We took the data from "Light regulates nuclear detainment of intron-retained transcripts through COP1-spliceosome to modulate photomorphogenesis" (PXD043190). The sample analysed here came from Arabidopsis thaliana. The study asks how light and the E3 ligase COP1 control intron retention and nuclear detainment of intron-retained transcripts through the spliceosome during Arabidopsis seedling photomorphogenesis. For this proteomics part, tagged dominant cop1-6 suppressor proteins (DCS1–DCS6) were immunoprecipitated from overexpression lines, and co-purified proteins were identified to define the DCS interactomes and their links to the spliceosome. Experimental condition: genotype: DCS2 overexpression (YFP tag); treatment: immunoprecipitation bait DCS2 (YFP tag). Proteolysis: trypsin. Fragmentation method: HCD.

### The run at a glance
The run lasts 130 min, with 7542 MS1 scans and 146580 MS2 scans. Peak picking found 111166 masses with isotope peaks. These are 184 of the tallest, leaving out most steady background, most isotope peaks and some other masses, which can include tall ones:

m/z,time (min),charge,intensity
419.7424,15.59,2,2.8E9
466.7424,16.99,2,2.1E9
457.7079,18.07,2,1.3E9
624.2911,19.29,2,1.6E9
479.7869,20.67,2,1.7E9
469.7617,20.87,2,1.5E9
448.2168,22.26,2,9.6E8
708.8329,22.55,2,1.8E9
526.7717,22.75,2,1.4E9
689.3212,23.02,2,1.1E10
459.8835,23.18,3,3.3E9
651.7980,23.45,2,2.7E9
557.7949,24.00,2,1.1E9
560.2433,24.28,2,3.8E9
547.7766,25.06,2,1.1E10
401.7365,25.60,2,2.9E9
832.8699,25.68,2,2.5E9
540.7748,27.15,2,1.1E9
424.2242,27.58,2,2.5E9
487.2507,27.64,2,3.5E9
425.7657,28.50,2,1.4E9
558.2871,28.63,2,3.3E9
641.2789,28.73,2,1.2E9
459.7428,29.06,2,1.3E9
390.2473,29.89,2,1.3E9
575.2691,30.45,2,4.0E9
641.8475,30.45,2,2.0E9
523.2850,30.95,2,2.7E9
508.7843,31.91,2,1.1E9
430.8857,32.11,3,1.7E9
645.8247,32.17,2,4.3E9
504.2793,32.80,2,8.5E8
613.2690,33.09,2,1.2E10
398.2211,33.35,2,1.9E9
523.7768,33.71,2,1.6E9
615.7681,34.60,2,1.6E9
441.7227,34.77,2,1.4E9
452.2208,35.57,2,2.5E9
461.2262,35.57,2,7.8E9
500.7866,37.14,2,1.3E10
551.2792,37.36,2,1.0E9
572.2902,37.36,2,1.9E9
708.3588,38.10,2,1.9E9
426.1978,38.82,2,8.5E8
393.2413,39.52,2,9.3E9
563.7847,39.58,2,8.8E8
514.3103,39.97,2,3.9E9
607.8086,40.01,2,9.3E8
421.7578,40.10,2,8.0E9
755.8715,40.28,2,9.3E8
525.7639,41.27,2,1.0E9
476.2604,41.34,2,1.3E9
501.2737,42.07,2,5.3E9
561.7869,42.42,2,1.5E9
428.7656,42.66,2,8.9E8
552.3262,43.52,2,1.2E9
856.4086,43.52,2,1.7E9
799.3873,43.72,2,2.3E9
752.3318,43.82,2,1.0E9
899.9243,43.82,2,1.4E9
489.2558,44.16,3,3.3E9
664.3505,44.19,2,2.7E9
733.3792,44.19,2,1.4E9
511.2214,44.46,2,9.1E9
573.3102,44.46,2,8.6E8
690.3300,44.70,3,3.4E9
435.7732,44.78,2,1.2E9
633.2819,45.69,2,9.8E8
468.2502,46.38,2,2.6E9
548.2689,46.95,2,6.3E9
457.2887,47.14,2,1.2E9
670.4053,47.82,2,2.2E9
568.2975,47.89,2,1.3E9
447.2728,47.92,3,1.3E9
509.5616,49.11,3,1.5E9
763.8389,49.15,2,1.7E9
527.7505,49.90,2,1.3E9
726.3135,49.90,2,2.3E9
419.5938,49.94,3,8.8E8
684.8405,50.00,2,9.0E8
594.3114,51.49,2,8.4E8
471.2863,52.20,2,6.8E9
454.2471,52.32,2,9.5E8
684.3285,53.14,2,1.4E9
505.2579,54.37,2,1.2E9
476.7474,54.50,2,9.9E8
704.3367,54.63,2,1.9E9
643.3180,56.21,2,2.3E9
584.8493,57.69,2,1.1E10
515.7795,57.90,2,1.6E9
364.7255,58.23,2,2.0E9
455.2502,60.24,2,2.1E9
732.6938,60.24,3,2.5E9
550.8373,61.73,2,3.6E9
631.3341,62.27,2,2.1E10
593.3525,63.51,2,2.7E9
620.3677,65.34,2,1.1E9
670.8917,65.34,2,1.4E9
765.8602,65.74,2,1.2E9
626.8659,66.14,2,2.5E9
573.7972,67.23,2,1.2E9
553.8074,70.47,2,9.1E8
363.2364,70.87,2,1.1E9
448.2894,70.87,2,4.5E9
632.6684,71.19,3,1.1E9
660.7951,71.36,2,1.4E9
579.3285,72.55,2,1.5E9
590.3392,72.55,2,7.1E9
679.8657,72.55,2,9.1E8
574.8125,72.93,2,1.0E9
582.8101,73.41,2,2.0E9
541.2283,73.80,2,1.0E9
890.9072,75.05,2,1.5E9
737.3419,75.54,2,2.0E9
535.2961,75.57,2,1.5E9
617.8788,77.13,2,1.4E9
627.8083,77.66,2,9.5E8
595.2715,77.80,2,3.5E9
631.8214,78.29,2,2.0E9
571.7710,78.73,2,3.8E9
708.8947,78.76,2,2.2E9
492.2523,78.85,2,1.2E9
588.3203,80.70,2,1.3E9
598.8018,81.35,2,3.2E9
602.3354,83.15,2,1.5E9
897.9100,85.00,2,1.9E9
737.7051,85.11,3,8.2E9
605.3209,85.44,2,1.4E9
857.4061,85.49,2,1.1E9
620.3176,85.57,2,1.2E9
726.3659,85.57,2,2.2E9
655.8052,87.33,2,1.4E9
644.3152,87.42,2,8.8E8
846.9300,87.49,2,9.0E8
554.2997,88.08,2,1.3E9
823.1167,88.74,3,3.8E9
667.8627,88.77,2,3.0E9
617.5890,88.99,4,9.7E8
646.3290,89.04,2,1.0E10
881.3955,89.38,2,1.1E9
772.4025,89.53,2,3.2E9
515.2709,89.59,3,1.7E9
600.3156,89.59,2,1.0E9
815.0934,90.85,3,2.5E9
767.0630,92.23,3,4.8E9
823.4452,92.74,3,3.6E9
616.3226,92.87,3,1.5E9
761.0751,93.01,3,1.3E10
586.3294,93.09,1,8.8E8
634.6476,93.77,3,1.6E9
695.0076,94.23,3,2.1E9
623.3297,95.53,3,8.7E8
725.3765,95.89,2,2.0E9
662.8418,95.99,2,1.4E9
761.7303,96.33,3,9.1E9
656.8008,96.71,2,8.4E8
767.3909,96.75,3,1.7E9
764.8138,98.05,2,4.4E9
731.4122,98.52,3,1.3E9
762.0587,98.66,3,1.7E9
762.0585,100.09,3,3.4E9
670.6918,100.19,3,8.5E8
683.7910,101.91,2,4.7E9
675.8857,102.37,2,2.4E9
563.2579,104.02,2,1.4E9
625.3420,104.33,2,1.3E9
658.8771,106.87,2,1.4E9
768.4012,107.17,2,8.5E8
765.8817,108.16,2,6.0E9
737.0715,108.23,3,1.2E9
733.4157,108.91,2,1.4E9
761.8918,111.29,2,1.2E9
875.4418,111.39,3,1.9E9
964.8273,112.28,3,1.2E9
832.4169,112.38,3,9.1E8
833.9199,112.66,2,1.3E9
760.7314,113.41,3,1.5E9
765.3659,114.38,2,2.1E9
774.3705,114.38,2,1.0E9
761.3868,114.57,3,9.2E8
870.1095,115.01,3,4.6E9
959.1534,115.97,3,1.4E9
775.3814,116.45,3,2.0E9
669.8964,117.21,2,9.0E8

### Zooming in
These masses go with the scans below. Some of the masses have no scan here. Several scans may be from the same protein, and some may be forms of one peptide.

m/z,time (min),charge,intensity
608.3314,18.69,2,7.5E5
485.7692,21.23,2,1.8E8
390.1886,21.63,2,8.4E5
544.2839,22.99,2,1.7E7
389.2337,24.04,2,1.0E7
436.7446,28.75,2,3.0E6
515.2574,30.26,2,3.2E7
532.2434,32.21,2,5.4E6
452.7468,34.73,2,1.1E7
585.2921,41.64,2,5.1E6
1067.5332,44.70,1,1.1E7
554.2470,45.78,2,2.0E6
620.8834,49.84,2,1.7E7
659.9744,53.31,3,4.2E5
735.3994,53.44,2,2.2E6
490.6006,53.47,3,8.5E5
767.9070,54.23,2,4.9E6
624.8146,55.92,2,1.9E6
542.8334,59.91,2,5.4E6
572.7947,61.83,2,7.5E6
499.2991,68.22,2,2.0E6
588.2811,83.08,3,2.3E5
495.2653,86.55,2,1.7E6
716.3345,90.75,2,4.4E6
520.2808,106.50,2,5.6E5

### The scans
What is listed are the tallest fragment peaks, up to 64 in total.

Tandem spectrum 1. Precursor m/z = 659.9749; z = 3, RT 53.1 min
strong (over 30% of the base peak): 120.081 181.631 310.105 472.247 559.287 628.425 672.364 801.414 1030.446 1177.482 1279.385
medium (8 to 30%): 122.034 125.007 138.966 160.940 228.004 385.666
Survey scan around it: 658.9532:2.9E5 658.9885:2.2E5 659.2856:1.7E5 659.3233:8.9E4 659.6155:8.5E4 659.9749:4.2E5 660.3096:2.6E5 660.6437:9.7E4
Peptide: KAGNDATDAEGFELSPEAR
Assignment confidence: 90%
Peak identities:
120.081  b3-H2O++
472.247  y4
559.287  y5
672.364  y6
801.414  y7
1030.446  b11

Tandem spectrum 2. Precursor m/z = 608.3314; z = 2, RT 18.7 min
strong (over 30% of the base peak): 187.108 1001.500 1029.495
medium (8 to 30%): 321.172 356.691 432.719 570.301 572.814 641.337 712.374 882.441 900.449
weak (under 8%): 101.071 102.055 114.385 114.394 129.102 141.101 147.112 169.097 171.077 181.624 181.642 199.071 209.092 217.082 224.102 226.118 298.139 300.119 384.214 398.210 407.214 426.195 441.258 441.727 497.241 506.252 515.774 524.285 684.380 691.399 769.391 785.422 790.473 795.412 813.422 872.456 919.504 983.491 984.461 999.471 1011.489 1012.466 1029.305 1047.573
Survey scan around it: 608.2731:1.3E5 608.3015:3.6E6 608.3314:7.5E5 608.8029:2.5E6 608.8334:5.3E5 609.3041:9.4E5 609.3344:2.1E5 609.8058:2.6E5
Peptide: APQEVTSEVKK
Assignment confidence: 85%
Peak identities:
101.071  imm Q
102.055  imm E
129.102  y1-H2O
141.101  a2
147.112  y1
169.097  b2
426.195  b4
515.774  y9-NH3++
524.285  y9++
572.814  y10++
691.399  y6
790.473  y7
919.504  y8
1047.573  y9

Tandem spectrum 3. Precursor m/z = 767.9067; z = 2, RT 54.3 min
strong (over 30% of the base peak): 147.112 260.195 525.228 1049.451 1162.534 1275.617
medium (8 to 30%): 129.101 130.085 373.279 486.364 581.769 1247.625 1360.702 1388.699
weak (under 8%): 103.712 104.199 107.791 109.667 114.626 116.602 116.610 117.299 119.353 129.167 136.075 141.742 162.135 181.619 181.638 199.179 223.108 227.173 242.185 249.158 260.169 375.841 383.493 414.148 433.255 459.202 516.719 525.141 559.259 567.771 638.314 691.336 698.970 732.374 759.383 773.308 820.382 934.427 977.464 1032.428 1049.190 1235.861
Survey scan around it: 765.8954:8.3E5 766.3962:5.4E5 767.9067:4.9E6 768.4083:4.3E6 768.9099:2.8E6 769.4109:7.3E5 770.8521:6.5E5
Peptide: YIREEENDLLIK
Assignment confidence: 99%
Peak identities:
129.101  y1-H2O
130.085  y1-NH3
136.075  imm Y
147.112  y1
199.179  int LL-CO
227.173  int LL
242.185  y2-H2O
249.158  a2
260.195  y2
373.279  y3
433.255  b3
459.202  b7-NH3++
486.364  y4
516.719  b8-NH3++
525.228  b8++
581.769  b9++
638.314  b10++
691.336  b5
820.382  b6
934.427  b7
1032.428  b8-NH3
1049.451  b8
1162.534  b9
1247.625  a10
1275.617  b10
1360.702  a11
1388.699  b11

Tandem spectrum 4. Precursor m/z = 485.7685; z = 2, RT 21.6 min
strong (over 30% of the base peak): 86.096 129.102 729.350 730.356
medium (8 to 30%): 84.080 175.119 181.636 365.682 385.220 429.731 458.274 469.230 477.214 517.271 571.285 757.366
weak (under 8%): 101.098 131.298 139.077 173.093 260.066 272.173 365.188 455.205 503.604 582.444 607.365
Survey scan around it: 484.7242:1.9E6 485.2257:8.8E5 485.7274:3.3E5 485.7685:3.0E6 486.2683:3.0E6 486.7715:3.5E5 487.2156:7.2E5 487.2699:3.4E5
Peptide: KLASPSDPR
Assignment confidence: 80%
Peak identities:
84.080  imm K-NH3
86.096  imm L/I
175.119  y1
272.173  y2
571.285  y5
729.350  y7

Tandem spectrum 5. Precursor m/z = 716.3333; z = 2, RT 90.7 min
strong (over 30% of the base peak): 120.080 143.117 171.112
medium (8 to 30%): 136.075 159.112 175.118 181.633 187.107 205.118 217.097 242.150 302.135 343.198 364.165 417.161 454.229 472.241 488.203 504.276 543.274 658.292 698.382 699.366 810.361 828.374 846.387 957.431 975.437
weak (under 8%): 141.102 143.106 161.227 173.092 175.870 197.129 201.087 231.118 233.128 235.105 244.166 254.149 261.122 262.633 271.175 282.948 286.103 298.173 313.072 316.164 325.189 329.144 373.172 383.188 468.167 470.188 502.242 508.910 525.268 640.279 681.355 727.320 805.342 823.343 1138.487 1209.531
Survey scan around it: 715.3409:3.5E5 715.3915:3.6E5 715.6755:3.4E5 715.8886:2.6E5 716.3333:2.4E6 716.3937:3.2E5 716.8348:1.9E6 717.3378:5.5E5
Peptide: unidentified

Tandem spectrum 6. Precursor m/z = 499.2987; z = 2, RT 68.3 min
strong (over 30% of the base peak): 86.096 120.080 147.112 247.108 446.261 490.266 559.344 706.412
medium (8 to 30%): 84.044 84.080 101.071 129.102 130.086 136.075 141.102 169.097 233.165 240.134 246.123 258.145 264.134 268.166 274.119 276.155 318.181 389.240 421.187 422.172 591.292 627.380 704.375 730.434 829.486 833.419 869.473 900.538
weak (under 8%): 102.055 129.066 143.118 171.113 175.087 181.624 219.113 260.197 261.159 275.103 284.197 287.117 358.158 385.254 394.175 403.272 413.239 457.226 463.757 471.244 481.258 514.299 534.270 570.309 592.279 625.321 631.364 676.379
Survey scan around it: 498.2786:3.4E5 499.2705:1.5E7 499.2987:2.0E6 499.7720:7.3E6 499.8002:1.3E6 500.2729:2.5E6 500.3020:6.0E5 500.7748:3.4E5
Peptide: PAVVEELIK
Assignment confidence: 99%
Peak identities:
84.044  imm E-H2O
84.080  imm K-NH3
86.096  imm L/I
102.055  imm E
129.102  y1-H2O
130.086  y1-NH3
141.102  a2
147.112  y1
169.097  b2
260.197  y2
268.166  b3
625.321  b6
631.364  y5
730.434  y6
900.538  y8

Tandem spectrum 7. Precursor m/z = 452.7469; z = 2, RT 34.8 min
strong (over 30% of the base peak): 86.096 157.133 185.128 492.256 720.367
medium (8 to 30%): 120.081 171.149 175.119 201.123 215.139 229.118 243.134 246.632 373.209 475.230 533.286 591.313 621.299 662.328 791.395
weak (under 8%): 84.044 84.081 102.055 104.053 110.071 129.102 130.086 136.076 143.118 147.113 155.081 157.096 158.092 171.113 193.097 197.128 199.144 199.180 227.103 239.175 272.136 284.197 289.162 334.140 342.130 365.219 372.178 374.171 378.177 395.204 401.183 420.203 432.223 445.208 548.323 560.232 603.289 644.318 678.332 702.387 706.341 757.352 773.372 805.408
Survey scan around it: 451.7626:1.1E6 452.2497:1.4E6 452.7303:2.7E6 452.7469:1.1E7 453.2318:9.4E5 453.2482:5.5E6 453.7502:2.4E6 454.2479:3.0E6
Peptide: LAVEPGYR
Assignment confidence: 99%
Peak identities:
84.044  imm E-H2O
86.096  imm L/I
102.055  imm E
136.076  imm Y
143.118  int AV-CO
155.081  int PG
157.133  a2
158.092  y1-NH3
171.113  int AV
175.119  y1
185.128  b2
201.123  int VE-CO
227.103  int EP
229.118  int VE
246.632  y4++
284.197  b3
378.177  y3-NH3
395.204  y3
475.230  y4-NH3
492.256  y4
603.289  y5-H2O
621.299  y5
720.367  y6

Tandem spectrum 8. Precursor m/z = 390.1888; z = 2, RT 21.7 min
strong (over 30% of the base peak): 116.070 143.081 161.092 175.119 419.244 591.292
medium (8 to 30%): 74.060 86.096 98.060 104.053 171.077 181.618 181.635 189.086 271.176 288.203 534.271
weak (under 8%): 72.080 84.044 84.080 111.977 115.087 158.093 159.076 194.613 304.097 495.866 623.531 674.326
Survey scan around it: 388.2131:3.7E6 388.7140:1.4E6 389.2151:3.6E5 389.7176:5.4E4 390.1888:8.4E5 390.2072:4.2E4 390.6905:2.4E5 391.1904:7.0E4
Peptide: STGDMLR
Assignment confidence: 99%
Peak identities:
74.060  imm T
86.096  imm L/I
104.053  imm M
158.093  y1-NH3
159.076  int TG
161.092  a2
171.077  b2-H2O
175.119  y1
189.086  b2
271.176  y2-NH3
288.203  y2
304.097  int GDM
419.244  y3
534.271  y4
591.292  y5
674.326  y6-H2O

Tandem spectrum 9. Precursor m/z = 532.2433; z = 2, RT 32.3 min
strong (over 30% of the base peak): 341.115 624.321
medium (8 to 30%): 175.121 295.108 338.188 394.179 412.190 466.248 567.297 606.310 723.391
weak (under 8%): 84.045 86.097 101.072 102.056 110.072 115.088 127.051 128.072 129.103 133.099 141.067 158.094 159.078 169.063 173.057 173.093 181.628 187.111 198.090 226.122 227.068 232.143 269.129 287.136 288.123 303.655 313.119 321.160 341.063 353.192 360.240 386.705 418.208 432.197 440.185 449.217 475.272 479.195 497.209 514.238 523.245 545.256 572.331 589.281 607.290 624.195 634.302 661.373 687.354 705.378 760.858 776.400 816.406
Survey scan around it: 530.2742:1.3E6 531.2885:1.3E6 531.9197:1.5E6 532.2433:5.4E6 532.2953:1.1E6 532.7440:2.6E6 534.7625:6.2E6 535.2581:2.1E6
Peptide: [Gln->pyro-Glu]-QGGDVGTQYR
Assignment confidence: 99%
Peak identities:
84.045  a1
101.072  imm Q
141.067  a2
158.094  y1-NH3
159.078  int GT
169.063  b2
173.057  int GD
175.121  y1
198.090  a3
303.655  y5-H2O++
313.119  a4
321.160  y2-NH3
338.188  y2
341.115  b4
353.192  y6-H2O++
412.190  a5
440.185  b5
449.217  y3-NH3
466.248  y3
479.195  b6-H2O
497.209  b6
523.245  parent-H2O++
567.297  y4
606.310  y5-H2O
607.290  y5-NH3
624.321  y5
705.378  y6-H2O
723.391  y6

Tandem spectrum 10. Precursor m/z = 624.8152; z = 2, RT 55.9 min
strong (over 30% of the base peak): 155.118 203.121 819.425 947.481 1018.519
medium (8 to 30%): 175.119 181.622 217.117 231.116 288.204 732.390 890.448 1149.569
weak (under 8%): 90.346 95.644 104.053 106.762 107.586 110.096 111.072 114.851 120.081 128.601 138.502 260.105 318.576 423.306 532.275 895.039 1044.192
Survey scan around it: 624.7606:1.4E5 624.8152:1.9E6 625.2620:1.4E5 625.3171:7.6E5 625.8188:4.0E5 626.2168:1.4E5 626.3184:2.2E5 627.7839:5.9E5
Peptide: VMAGASSLDEIR
Assignment confidence: 99%
Peak identities:
104.053  imm M
175.119  y1
203.121  a2
231.116  b2
260.105  int MAG
288.204  y2
532.275  y4
732.390  y6
819.425  y7
890.448  y8
947.481  y9
1018.519  y10
1149.569  y11

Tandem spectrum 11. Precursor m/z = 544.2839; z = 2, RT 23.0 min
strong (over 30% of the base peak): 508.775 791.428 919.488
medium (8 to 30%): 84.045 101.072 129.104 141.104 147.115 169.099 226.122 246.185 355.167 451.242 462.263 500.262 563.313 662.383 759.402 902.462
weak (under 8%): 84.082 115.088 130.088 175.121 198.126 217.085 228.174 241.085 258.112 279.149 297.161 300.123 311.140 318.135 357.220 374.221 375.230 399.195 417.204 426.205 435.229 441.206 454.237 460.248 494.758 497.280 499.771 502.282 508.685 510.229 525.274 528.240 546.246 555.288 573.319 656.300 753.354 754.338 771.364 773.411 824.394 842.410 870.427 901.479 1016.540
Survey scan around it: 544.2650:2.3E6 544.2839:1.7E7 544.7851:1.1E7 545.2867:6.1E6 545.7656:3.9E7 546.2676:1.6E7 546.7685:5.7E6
Relative to scan 2, the neutral mass is about 128.10 Da lighter. The peaks in common include that scan's b2, b4 and y1. Moved by the same mass, divided by the ion's charge: scan 2's y6 to 563.313 (y5 here), y7 to 662.383 (y6 here), y9 to 919.488 (y8 here), y9++ to 460.248 (y8++ here), y10++ to 508.775 (y9++ here).
Peptide: APQEVTSEVK
Assignment confidence: 99%
Peak identities:
84.045  imm E-H2O
84.082  imm K-NH3
101.072  imm Q
129.104  y1-H2O
130.088  y1-NH3
141.104  a2
147.115  y1
169.099  b2
198.126  int PQ-CO
217.085  int SE
226.122  int PQ
228.174  y2-H2O
246.185  y2
258.112  int QE
279.149  b3-H2O
297.161  b3
300.123  int TSE-H2O
318.135  int TSE
355.167  int PQE
357.220  y3-H2O
375.230  y3
417.204  int EVTS
426.205  b4
451.242  y8-H2O++
454.237  int PQEV
460.248  y8++
462.263  y4
497.280  a5
499.771  y9-H2O++
500.262  y9-NH3++
508.775  y9++
525.274  b5
555.288  int PQEVT
563.313  y5
662.383  y6
773.411  y7-H2O
791.428  y7
824.394  b8-H2O
842.410  b8
901.479  y8-H2O
902.462  y8-NH3
919.488  y8
1016.540  y9

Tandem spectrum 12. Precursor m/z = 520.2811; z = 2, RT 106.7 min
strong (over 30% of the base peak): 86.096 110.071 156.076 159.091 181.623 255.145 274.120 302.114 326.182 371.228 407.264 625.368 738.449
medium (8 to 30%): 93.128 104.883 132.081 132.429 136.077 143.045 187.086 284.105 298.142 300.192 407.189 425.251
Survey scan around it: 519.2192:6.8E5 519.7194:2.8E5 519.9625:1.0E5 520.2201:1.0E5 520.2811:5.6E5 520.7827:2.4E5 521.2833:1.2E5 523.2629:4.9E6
Peptide: DWLSLVAVH
Assignment confidence: 50%
Also possible: DWISLVAVH 50%
These differ only by I and L, which have the same mass.
Peak identities (first sequence):
86.096  imm L/I
110.071  imm H
156.076  y1
159.091  imm W
255.145  y2
274.120  a2
284.105  b2-H2O
300.192  int SLV
302.114  b2
326.182  y3
371.228  int SLVA
425.251  y4
625.368  y6
738.449  y7

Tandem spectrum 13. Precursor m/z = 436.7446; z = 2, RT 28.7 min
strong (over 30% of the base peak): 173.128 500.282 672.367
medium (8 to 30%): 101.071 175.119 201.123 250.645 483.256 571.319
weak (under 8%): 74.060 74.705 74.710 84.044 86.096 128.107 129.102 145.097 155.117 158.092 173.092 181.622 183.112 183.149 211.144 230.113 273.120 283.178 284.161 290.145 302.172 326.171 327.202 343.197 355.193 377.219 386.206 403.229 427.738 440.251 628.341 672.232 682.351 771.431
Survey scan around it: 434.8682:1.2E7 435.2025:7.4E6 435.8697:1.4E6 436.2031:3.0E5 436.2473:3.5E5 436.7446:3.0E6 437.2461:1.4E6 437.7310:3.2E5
Peptide: TVTAPLDR
Assignment confidence: 99%
Peak identities:
74.060  a1
86.096  imm L/I
145.097  int TA-CO
158.092  y1-NH3
173.092  int TA
173.128  a2
175.119  y1
183.112  b2-H2O
183.149  int PL-CO
201.123  b2
211.144  int PL
250.645  y4++
273.120  y2-NH3
284.161  b3-H2O
290.145  y2
302.172  b3
326.171  int PLD
377.219  y7-H2O++
386.206  y3-NH3
403.229  y3
427.738  parent-H2O++
483.256  y4-NH3
500.282  y4
571.319  y5
672.367  y6
771.431  y7

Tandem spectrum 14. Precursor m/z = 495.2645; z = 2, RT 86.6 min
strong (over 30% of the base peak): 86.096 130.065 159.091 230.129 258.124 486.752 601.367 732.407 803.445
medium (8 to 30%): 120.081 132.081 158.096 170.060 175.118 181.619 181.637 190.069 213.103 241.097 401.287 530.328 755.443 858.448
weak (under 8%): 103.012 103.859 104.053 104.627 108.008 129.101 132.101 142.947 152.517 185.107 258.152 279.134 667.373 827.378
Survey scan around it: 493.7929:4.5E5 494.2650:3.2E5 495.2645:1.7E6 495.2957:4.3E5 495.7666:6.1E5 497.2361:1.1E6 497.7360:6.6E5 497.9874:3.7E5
Peptide: WAMAELLR
Assignment confidence: 70%
Also possible: WAMAELIR 30%
These differ only by I and L, which have the same mass.
Peak identities (first sequence):
86.096  imm L/I
104.053  imm M
159.091  imm W
175.118  y1
230.129  a2
258.124  b2
401.287  y3
486.752  parent-NH3++
530.328  y4
601.367  y5
732.407  y6
803.445  y7

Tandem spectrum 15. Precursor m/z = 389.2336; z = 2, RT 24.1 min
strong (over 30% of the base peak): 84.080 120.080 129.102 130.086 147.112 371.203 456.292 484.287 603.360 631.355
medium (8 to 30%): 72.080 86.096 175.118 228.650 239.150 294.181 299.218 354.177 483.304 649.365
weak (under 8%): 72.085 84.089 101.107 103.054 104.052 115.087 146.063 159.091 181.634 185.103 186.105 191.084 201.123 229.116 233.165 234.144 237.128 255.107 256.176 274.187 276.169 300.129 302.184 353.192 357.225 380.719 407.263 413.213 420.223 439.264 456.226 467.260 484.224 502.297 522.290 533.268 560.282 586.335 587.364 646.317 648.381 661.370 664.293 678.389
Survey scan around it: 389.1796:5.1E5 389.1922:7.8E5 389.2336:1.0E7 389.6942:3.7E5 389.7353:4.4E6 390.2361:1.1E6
Peptide: KGANLFK
Assignment confidence: 75%
Peak identities:
84.080  imm K-NH3
86.096  imm L/I
101.107  a1
120.080  imm F
129.102  y1-H2O
130.086  y1-NH3
147.112  y1
186.105  b4++
239.150  b3-H2O
276.169  y2-H2O
294.181  y2
353.192  b4-H2O
354.177  b4-NH3
371.203  b4
380.719  parent-NH3++
407.263  y3
456.292  a5
467.260  b5-NH3
484.287  b5
603.360  a6
631.355  b6
649.365  y6

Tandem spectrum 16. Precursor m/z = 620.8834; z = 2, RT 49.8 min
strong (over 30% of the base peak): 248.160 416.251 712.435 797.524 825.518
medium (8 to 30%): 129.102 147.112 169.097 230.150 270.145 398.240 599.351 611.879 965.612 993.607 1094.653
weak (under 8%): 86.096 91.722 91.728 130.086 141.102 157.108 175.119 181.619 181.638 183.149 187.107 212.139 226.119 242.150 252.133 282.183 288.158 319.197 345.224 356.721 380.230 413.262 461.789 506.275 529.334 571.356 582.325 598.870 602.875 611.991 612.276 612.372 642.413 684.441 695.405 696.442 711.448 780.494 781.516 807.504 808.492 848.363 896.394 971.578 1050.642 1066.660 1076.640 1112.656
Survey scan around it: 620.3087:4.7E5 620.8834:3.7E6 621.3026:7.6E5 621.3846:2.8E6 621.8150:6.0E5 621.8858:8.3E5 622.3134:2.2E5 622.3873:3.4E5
Peptide: RIVTEILPATK
Assignment confidence: 99%
Peak identities:
86.096  imm L/I
129.102  y1-H2O
130.086  y1-NH3
141.102  int PA-CO
147.112  y1
169.097  int PA
230.150  y2-H2O
248.160  y2
252.133  int PAT-H2O
270.145  int PAT
282.183  int LPA
319.197  y3
356.721  b6++
398.240  y4-H2O
413.262  b7++
416.251  y4
461.789  b8++
529.334  y5
571.356  a5
582.325  b5-NH3
599.351  b5
611.879  parent-H2O++
612.372  parent-NH3++
642.413  y6
684.441  a6
695.405  b6-NH3
712.435  b6
797.524  a7
807.504  b7-H2O
808.492  b7-NH3
825.518  b7
965.612  a9
971.578  y9
993.607  b9
1066.660  a10
1076.640  b10-H2O
1094.653  b10

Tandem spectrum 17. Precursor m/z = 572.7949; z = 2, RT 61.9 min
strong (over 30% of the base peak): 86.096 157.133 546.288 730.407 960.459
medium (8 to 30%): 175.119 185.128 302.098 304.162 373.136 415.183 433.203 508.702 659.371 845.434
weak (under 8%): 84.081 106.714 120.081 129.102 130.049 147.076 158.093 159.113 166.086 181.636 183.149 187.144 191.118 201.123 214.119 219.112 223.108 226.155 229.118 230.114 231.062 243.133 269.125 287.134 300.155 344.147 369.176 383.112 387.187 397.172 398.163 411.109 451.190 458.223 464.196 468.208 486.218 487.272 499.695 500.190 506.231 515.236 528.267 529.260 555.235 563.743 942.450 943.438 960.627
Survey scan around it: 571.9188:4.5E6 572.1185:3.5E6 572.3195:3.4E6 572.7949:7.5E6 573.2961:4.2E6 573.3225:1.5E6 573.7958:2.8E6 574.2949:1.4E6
Peptide: AIDDAILEER
Assignment confidence: 99%
Peak identities:
86.096  imm L/I
157.133  a2
158.093  y1-NH3
175.119  y1
185.128  b2
201.123  int ID-CO
229.118  int ID
231.062  int DD
243.133  int LE
287.134  y2-NH3
300.155  b3
302.098  int DDA
304.162  y2
344.147  int IDD
387.187  a4
397.172  b4-H2O
415.183  b4
433.203  y3
458.223  a5
468.208  b5-H2O
486.218  b5
528.267  y9-H2O++
529.260  y4-NH3
546.288  y4
659.371  y5
730.407  y6
845.434  y7
942.450  y8-H2O
943.438  y8-NH3
960.459  y8

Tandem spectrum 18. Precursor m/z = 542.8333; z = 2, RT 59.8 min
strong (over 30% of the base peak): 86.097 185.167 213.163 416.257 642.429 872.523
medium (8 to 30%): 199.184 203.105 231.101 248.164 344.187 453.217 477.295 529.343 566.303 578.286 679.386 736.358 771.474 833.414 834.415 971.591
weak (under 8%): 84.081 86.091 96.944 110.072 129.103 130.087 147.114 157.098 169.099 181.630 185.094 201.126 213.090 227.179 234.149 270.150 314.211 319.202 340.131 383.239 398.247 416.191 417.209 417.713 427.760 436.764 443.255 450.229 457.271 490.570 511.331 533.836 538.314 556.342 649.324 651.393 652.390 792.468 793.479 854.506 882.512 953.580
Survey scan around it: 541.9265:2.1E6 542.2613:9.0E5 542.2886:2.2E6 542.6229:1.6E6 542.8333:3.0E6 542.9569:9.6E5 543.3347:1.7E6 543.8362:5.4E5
Compared with scan 16, the neutral mass is about 156.10 Da lighter. The peaks in common include that scan's y1, y2, y3, y4, y5 and y9. Shifted by that mass: that scan's b5 to 443.255 (b4 here), b6 to 556.342 (b5 here).
Peptide: IVTEILPATK
Assignment confidence: 99%
Peak identities:
84.081  imm K-NH3
86.097  imm L/I
129.103  y1-H2O
130.087  y1-NH3
147.114  y1
169.099  int PA
185.167  a2
201.126  int VT
203.105  int TE-CO
213.090  int TE-H2O
213.163  b2
231.101  int TE
248.164  y2
270.150  int PAT
314.211  b3
319.202  y3
344.187  int TEI
398.247  y4-H2O
416.257  y4
427.760  y8-H2O++
436.764  y8++
443.255  b4
457.271  int TEIL
477.295  y9-H2O++
511.331  y5-H2O
529.343  y5
533.836  parent-H2O++
556.342  b5
642.429  y6
771.474  y7
854.506  y8-H2O
872.523  y8
953.580  y9-H2O
971.591  y9
Likely interfering peptide: LLDSHLIPSAGASESK/3 at m/z 542.29, with b2 227.179, y2 234.149, y4 450.229, b5 566.303, y6 578.286, y7 649.324, b6 679.386, y8 736.358, b7 792.468, y9 833.414

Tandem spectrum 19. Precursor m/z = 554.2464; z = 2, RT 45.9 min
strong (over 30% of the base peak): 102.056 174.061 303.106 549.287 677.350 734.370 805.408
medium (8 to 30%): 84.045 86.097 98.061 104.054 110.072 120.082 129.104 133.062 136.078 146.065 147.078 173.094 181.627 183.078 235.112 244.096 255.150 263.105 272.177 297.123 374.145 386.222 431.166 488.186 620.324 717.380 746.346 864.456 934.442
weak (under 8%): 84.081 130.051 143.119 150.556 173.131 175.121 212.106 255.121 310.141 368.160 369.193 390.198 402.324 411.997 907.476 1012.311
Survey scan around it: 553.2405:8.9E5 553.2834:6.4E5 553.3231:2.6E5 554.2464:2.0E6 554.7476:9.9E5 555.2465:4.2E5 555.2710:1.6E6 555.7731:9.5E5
Peptide: [Acetyl]-MEAGGAYNPR
Assignment confidence: 99%
Peak identities:
84.045  imm E-H2O
102.056  imm E
104.054  imm M
136.078  imm Y
146.065  a1
174.061  b1
175.121  y1
212.106  int NP
235.112  int AY
255.150  y2-NH3
272.177  y2
303.106  b2
369.193  y3-NH3
374.145  b3
386.222  y3
431.166  b4
488.186  b5
549.287  y4
620.324  y5
677.350  y6
734.370  y7
805.408  y8
934.442  y9

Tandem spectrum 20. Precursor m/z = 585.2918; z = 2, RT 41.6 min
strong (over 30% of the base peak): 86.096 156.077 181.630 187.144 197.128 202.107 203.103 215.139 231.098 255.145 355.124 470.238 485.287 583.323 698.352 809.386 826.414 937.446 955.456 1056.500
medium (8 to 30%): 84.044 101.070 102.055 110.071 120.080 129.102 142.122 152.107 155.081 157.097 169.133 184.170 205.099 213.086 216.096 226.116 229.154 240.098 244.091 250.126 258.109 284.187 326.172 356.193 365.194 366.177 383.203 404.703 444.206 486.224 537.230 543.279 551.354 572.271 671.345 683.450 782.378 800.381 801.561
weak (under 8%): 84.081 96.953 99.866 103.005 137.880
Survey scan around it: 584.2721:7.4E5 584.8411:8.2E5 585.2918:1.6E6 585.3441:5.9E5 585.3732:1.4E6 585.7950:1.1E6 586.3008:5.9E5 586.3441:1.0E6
Peptide: ITEQDLSQVH
Assignment confidence: 99%
Peak identities:
84.044  imm E-H2O
86.096  imm L/I
101.070  imm Q
102.055  imm E
110.071  imm H
156.077  y1
187.144  a2
197.128  b2-H2O
203.103  int TE-CO
213.086  int TE-H2O
215.139  b2
231.098  int TE
240.098  int EQ-H2O
244.091  int QD
255.145  y2
258.109  int EQ
326.172  b3-H2O
365.194  y3-H2O
366.177  y3-NH3
383.203  y3
404.703  y7-H2O++
470.238  y4
486.224  int EQDL
583.323  y5
698.352  y6
809.386  y7-NH3
826.414  y7
937.446  y8-H2O
955.456  y8
1056.500  y9

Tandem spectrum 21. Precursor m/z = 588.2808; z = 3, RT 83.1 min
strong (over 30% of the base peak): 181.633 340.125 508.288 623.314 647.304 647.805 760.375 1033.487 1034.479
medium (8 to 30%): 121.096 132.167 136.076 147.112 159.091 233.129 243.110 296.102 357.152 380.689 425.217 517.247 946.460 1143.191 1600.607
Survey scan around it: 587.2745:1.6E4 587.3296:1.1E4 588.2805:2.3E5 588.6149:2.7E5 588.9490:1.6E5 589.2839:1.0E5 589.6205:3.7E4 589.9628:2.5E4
Peptide: QNNIPYSWHDFVSR
Assignment confidence: 99%
Peak identities:
136.076  imm Y
159.091  imm W
243.110  b2
340.125  b3-NH3
357.152  b3
380.689  y6++
508.288  y4
517.247  y8++
623.314  y5
647.304  y10++
760.375  y6
946.460  y7
1033.487  y8

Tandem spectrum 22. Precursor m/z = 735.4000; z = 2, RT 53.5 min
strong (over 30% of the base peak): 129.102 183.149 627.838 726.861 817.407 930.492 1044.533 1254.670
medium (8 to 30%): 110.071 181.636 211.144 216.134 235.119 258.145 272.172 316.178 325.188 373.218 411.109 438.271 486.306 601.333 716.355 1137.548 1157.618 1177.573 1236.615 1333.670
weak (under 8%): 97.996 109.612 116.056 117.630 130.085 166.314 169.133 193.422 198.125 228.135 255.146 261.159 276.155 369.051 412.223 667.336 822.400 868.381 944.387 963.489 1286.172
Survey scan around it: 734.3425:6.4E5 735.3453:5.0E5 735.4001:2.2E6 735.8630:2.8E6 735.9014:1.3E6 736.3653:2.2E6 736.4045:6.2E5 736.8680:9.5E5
Peptide: SKPINLTDDITPR
Assignment confidence: 99%
Peak identities:
183.149  int PI-CO
198.125  b2-H2O
211.144  int PI
216.134  b2
228.135  int IN
255.146  y2-NH3
272.172  y2
325.188  int PIN
373.218  y3
438.271  int PINL
486.306  y4
601.333  y5
627.838  y11++
716.355  y6
817.407  y7
930.492  y8
1044.533  y9
1157.618  y10
1254.670  y11

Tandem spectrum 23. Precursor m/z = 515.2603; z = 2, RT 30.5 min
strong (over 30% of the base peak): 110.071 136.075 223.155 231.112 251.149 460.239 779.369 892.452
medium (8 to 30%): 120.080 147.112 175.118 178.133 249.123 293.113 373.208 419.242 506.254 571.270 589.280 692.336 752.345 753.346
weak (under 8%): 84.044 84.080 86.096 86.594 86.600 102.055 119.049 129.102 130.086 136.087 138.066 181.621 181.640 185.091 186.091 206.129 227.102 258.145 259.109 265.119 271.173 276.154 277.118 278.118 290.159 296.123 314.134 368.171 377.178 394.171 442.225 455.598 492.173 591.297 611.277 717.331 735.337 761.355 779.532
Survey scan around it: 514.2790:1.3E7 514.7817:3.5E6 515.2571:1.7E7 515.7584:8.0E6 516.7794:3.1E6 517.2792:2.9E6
Peptide: HLSTGDMLR
Assignment confidence: 99%
Peak identities:
86.096  imm L/I
110.071  imm H
175.118  y1
223.155  a2
251.149  b2
271.173  y2-NH3
419.242  y3
506.254  parent-H2O++
611.277  b6
692.336  y6
761.355  y7-H2O
779.369  y7
892.452  y8

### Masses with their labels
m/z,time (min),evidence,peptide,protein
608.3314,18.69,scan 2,APQEVTSEVKK,ADK1
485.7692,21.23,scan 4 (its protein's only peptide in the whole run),KLASPSDPR (uncertain),"NPF4.3, if the peptide is right (rests on one peptide)"
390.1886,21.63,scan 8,STGDMLR,ADK1 (or a close relative)
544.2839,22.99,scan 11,APQEVTSEVK,ADK1
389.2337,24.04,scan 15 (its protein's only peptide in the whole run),KGANLFK (uncertain),"CC-1, if the peptide is right (rests on one peptide)"
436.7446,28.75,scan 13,TVTAPLDR,EAAC
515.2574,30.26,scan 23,HLSTGDMLR,ADK1 (or a close relative)
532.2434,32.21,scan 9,[Gln->pyro-Glu]-QGGDVGTQYR,MSR4
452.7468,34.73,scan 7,LAVEPGYR,EAAC (or a close relative)
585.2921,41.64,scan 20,ITEQDLSQVH,CYP71B7
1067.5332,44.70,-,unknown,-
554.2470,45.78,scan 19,[Acetyl]-MEAGGAYNPR,AL4
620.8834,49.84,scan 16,RIVTEILPATK,MSR4
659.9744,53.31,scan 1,KAGNDATDAEGFELSPEAR,CALS9
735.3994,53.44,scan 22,SKPINLTDDITPR,CYP72A11 (or a close relative)
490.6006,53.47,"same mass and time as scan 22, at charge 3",SKPINLTDDITPR,CYP72A11 (or a close relative)
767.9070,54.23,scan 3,YIREEENDLLIK,CYP71B7
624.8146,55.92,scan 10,VMAGASSLDEIR,CHS
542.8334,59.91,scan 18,IVTEILPATK,MSR4
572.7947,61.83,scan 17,AIDDAILEER,ADK1
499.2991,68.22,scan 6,PAVVEELIK,T20H2.2
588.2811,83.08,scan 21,QNNIPYSWHDFVSR,CALS9
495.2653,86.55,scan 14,WAMAELLR (I or L uncertain),CYP71B7 (or a close relative)
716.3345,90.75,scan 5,unknown,-
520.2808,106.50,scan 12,DWLSLVAVH (I or L uncertain),AL4 (or a close relative)

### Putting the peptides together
- Scans 1 and 21: 2 peptides of Callose synthase 9 (CALS9, Q9SFU6). These scans cover residues 692-705 and 1157-1175 of its 1890 residues.
- Scans 2, 8, 11, 17 and 23: 5 peptides of Adenylate kinase 4 (ADK1, O82514). These scans cover residues 61-69, 147-156 and 233-243 of its 246 residues. 2 of the peptides could also come from a close relative.
- Scans 3, 14 and 20: 3 peptides of Cytochrome P450 71B7 (CYP71B7, Q96514). These scans cover residues 146-157, 317-324 and 347-356 of its 504 residues. 1 of the peptides could also come from a close relative.
- Scans 7 and 13: 2 peptides of Probable envelope ADP,ATP carrier protein, chloroplastic (EAAC, O65023). These scans cover residues 103-110 and 215-222 of its 381 residues. 1 of the peptides could also come from a close relative.
- Scans 9, 16 and 18: 3 peptides of Peptide methionine sulfoxide reductase A4, chloroplastic (MSR4, P54150). These scans cover residues 175-184 and 212-222 of its 258 residues.
- Scans 12 and 19: 2 peptides of PHD finger protein ALFIN-LIKE 4 (AL4, O81488). These scans cover residues 1-10 and 89-97 of its 255 residues. 1 of the peptides could also come from a close relative.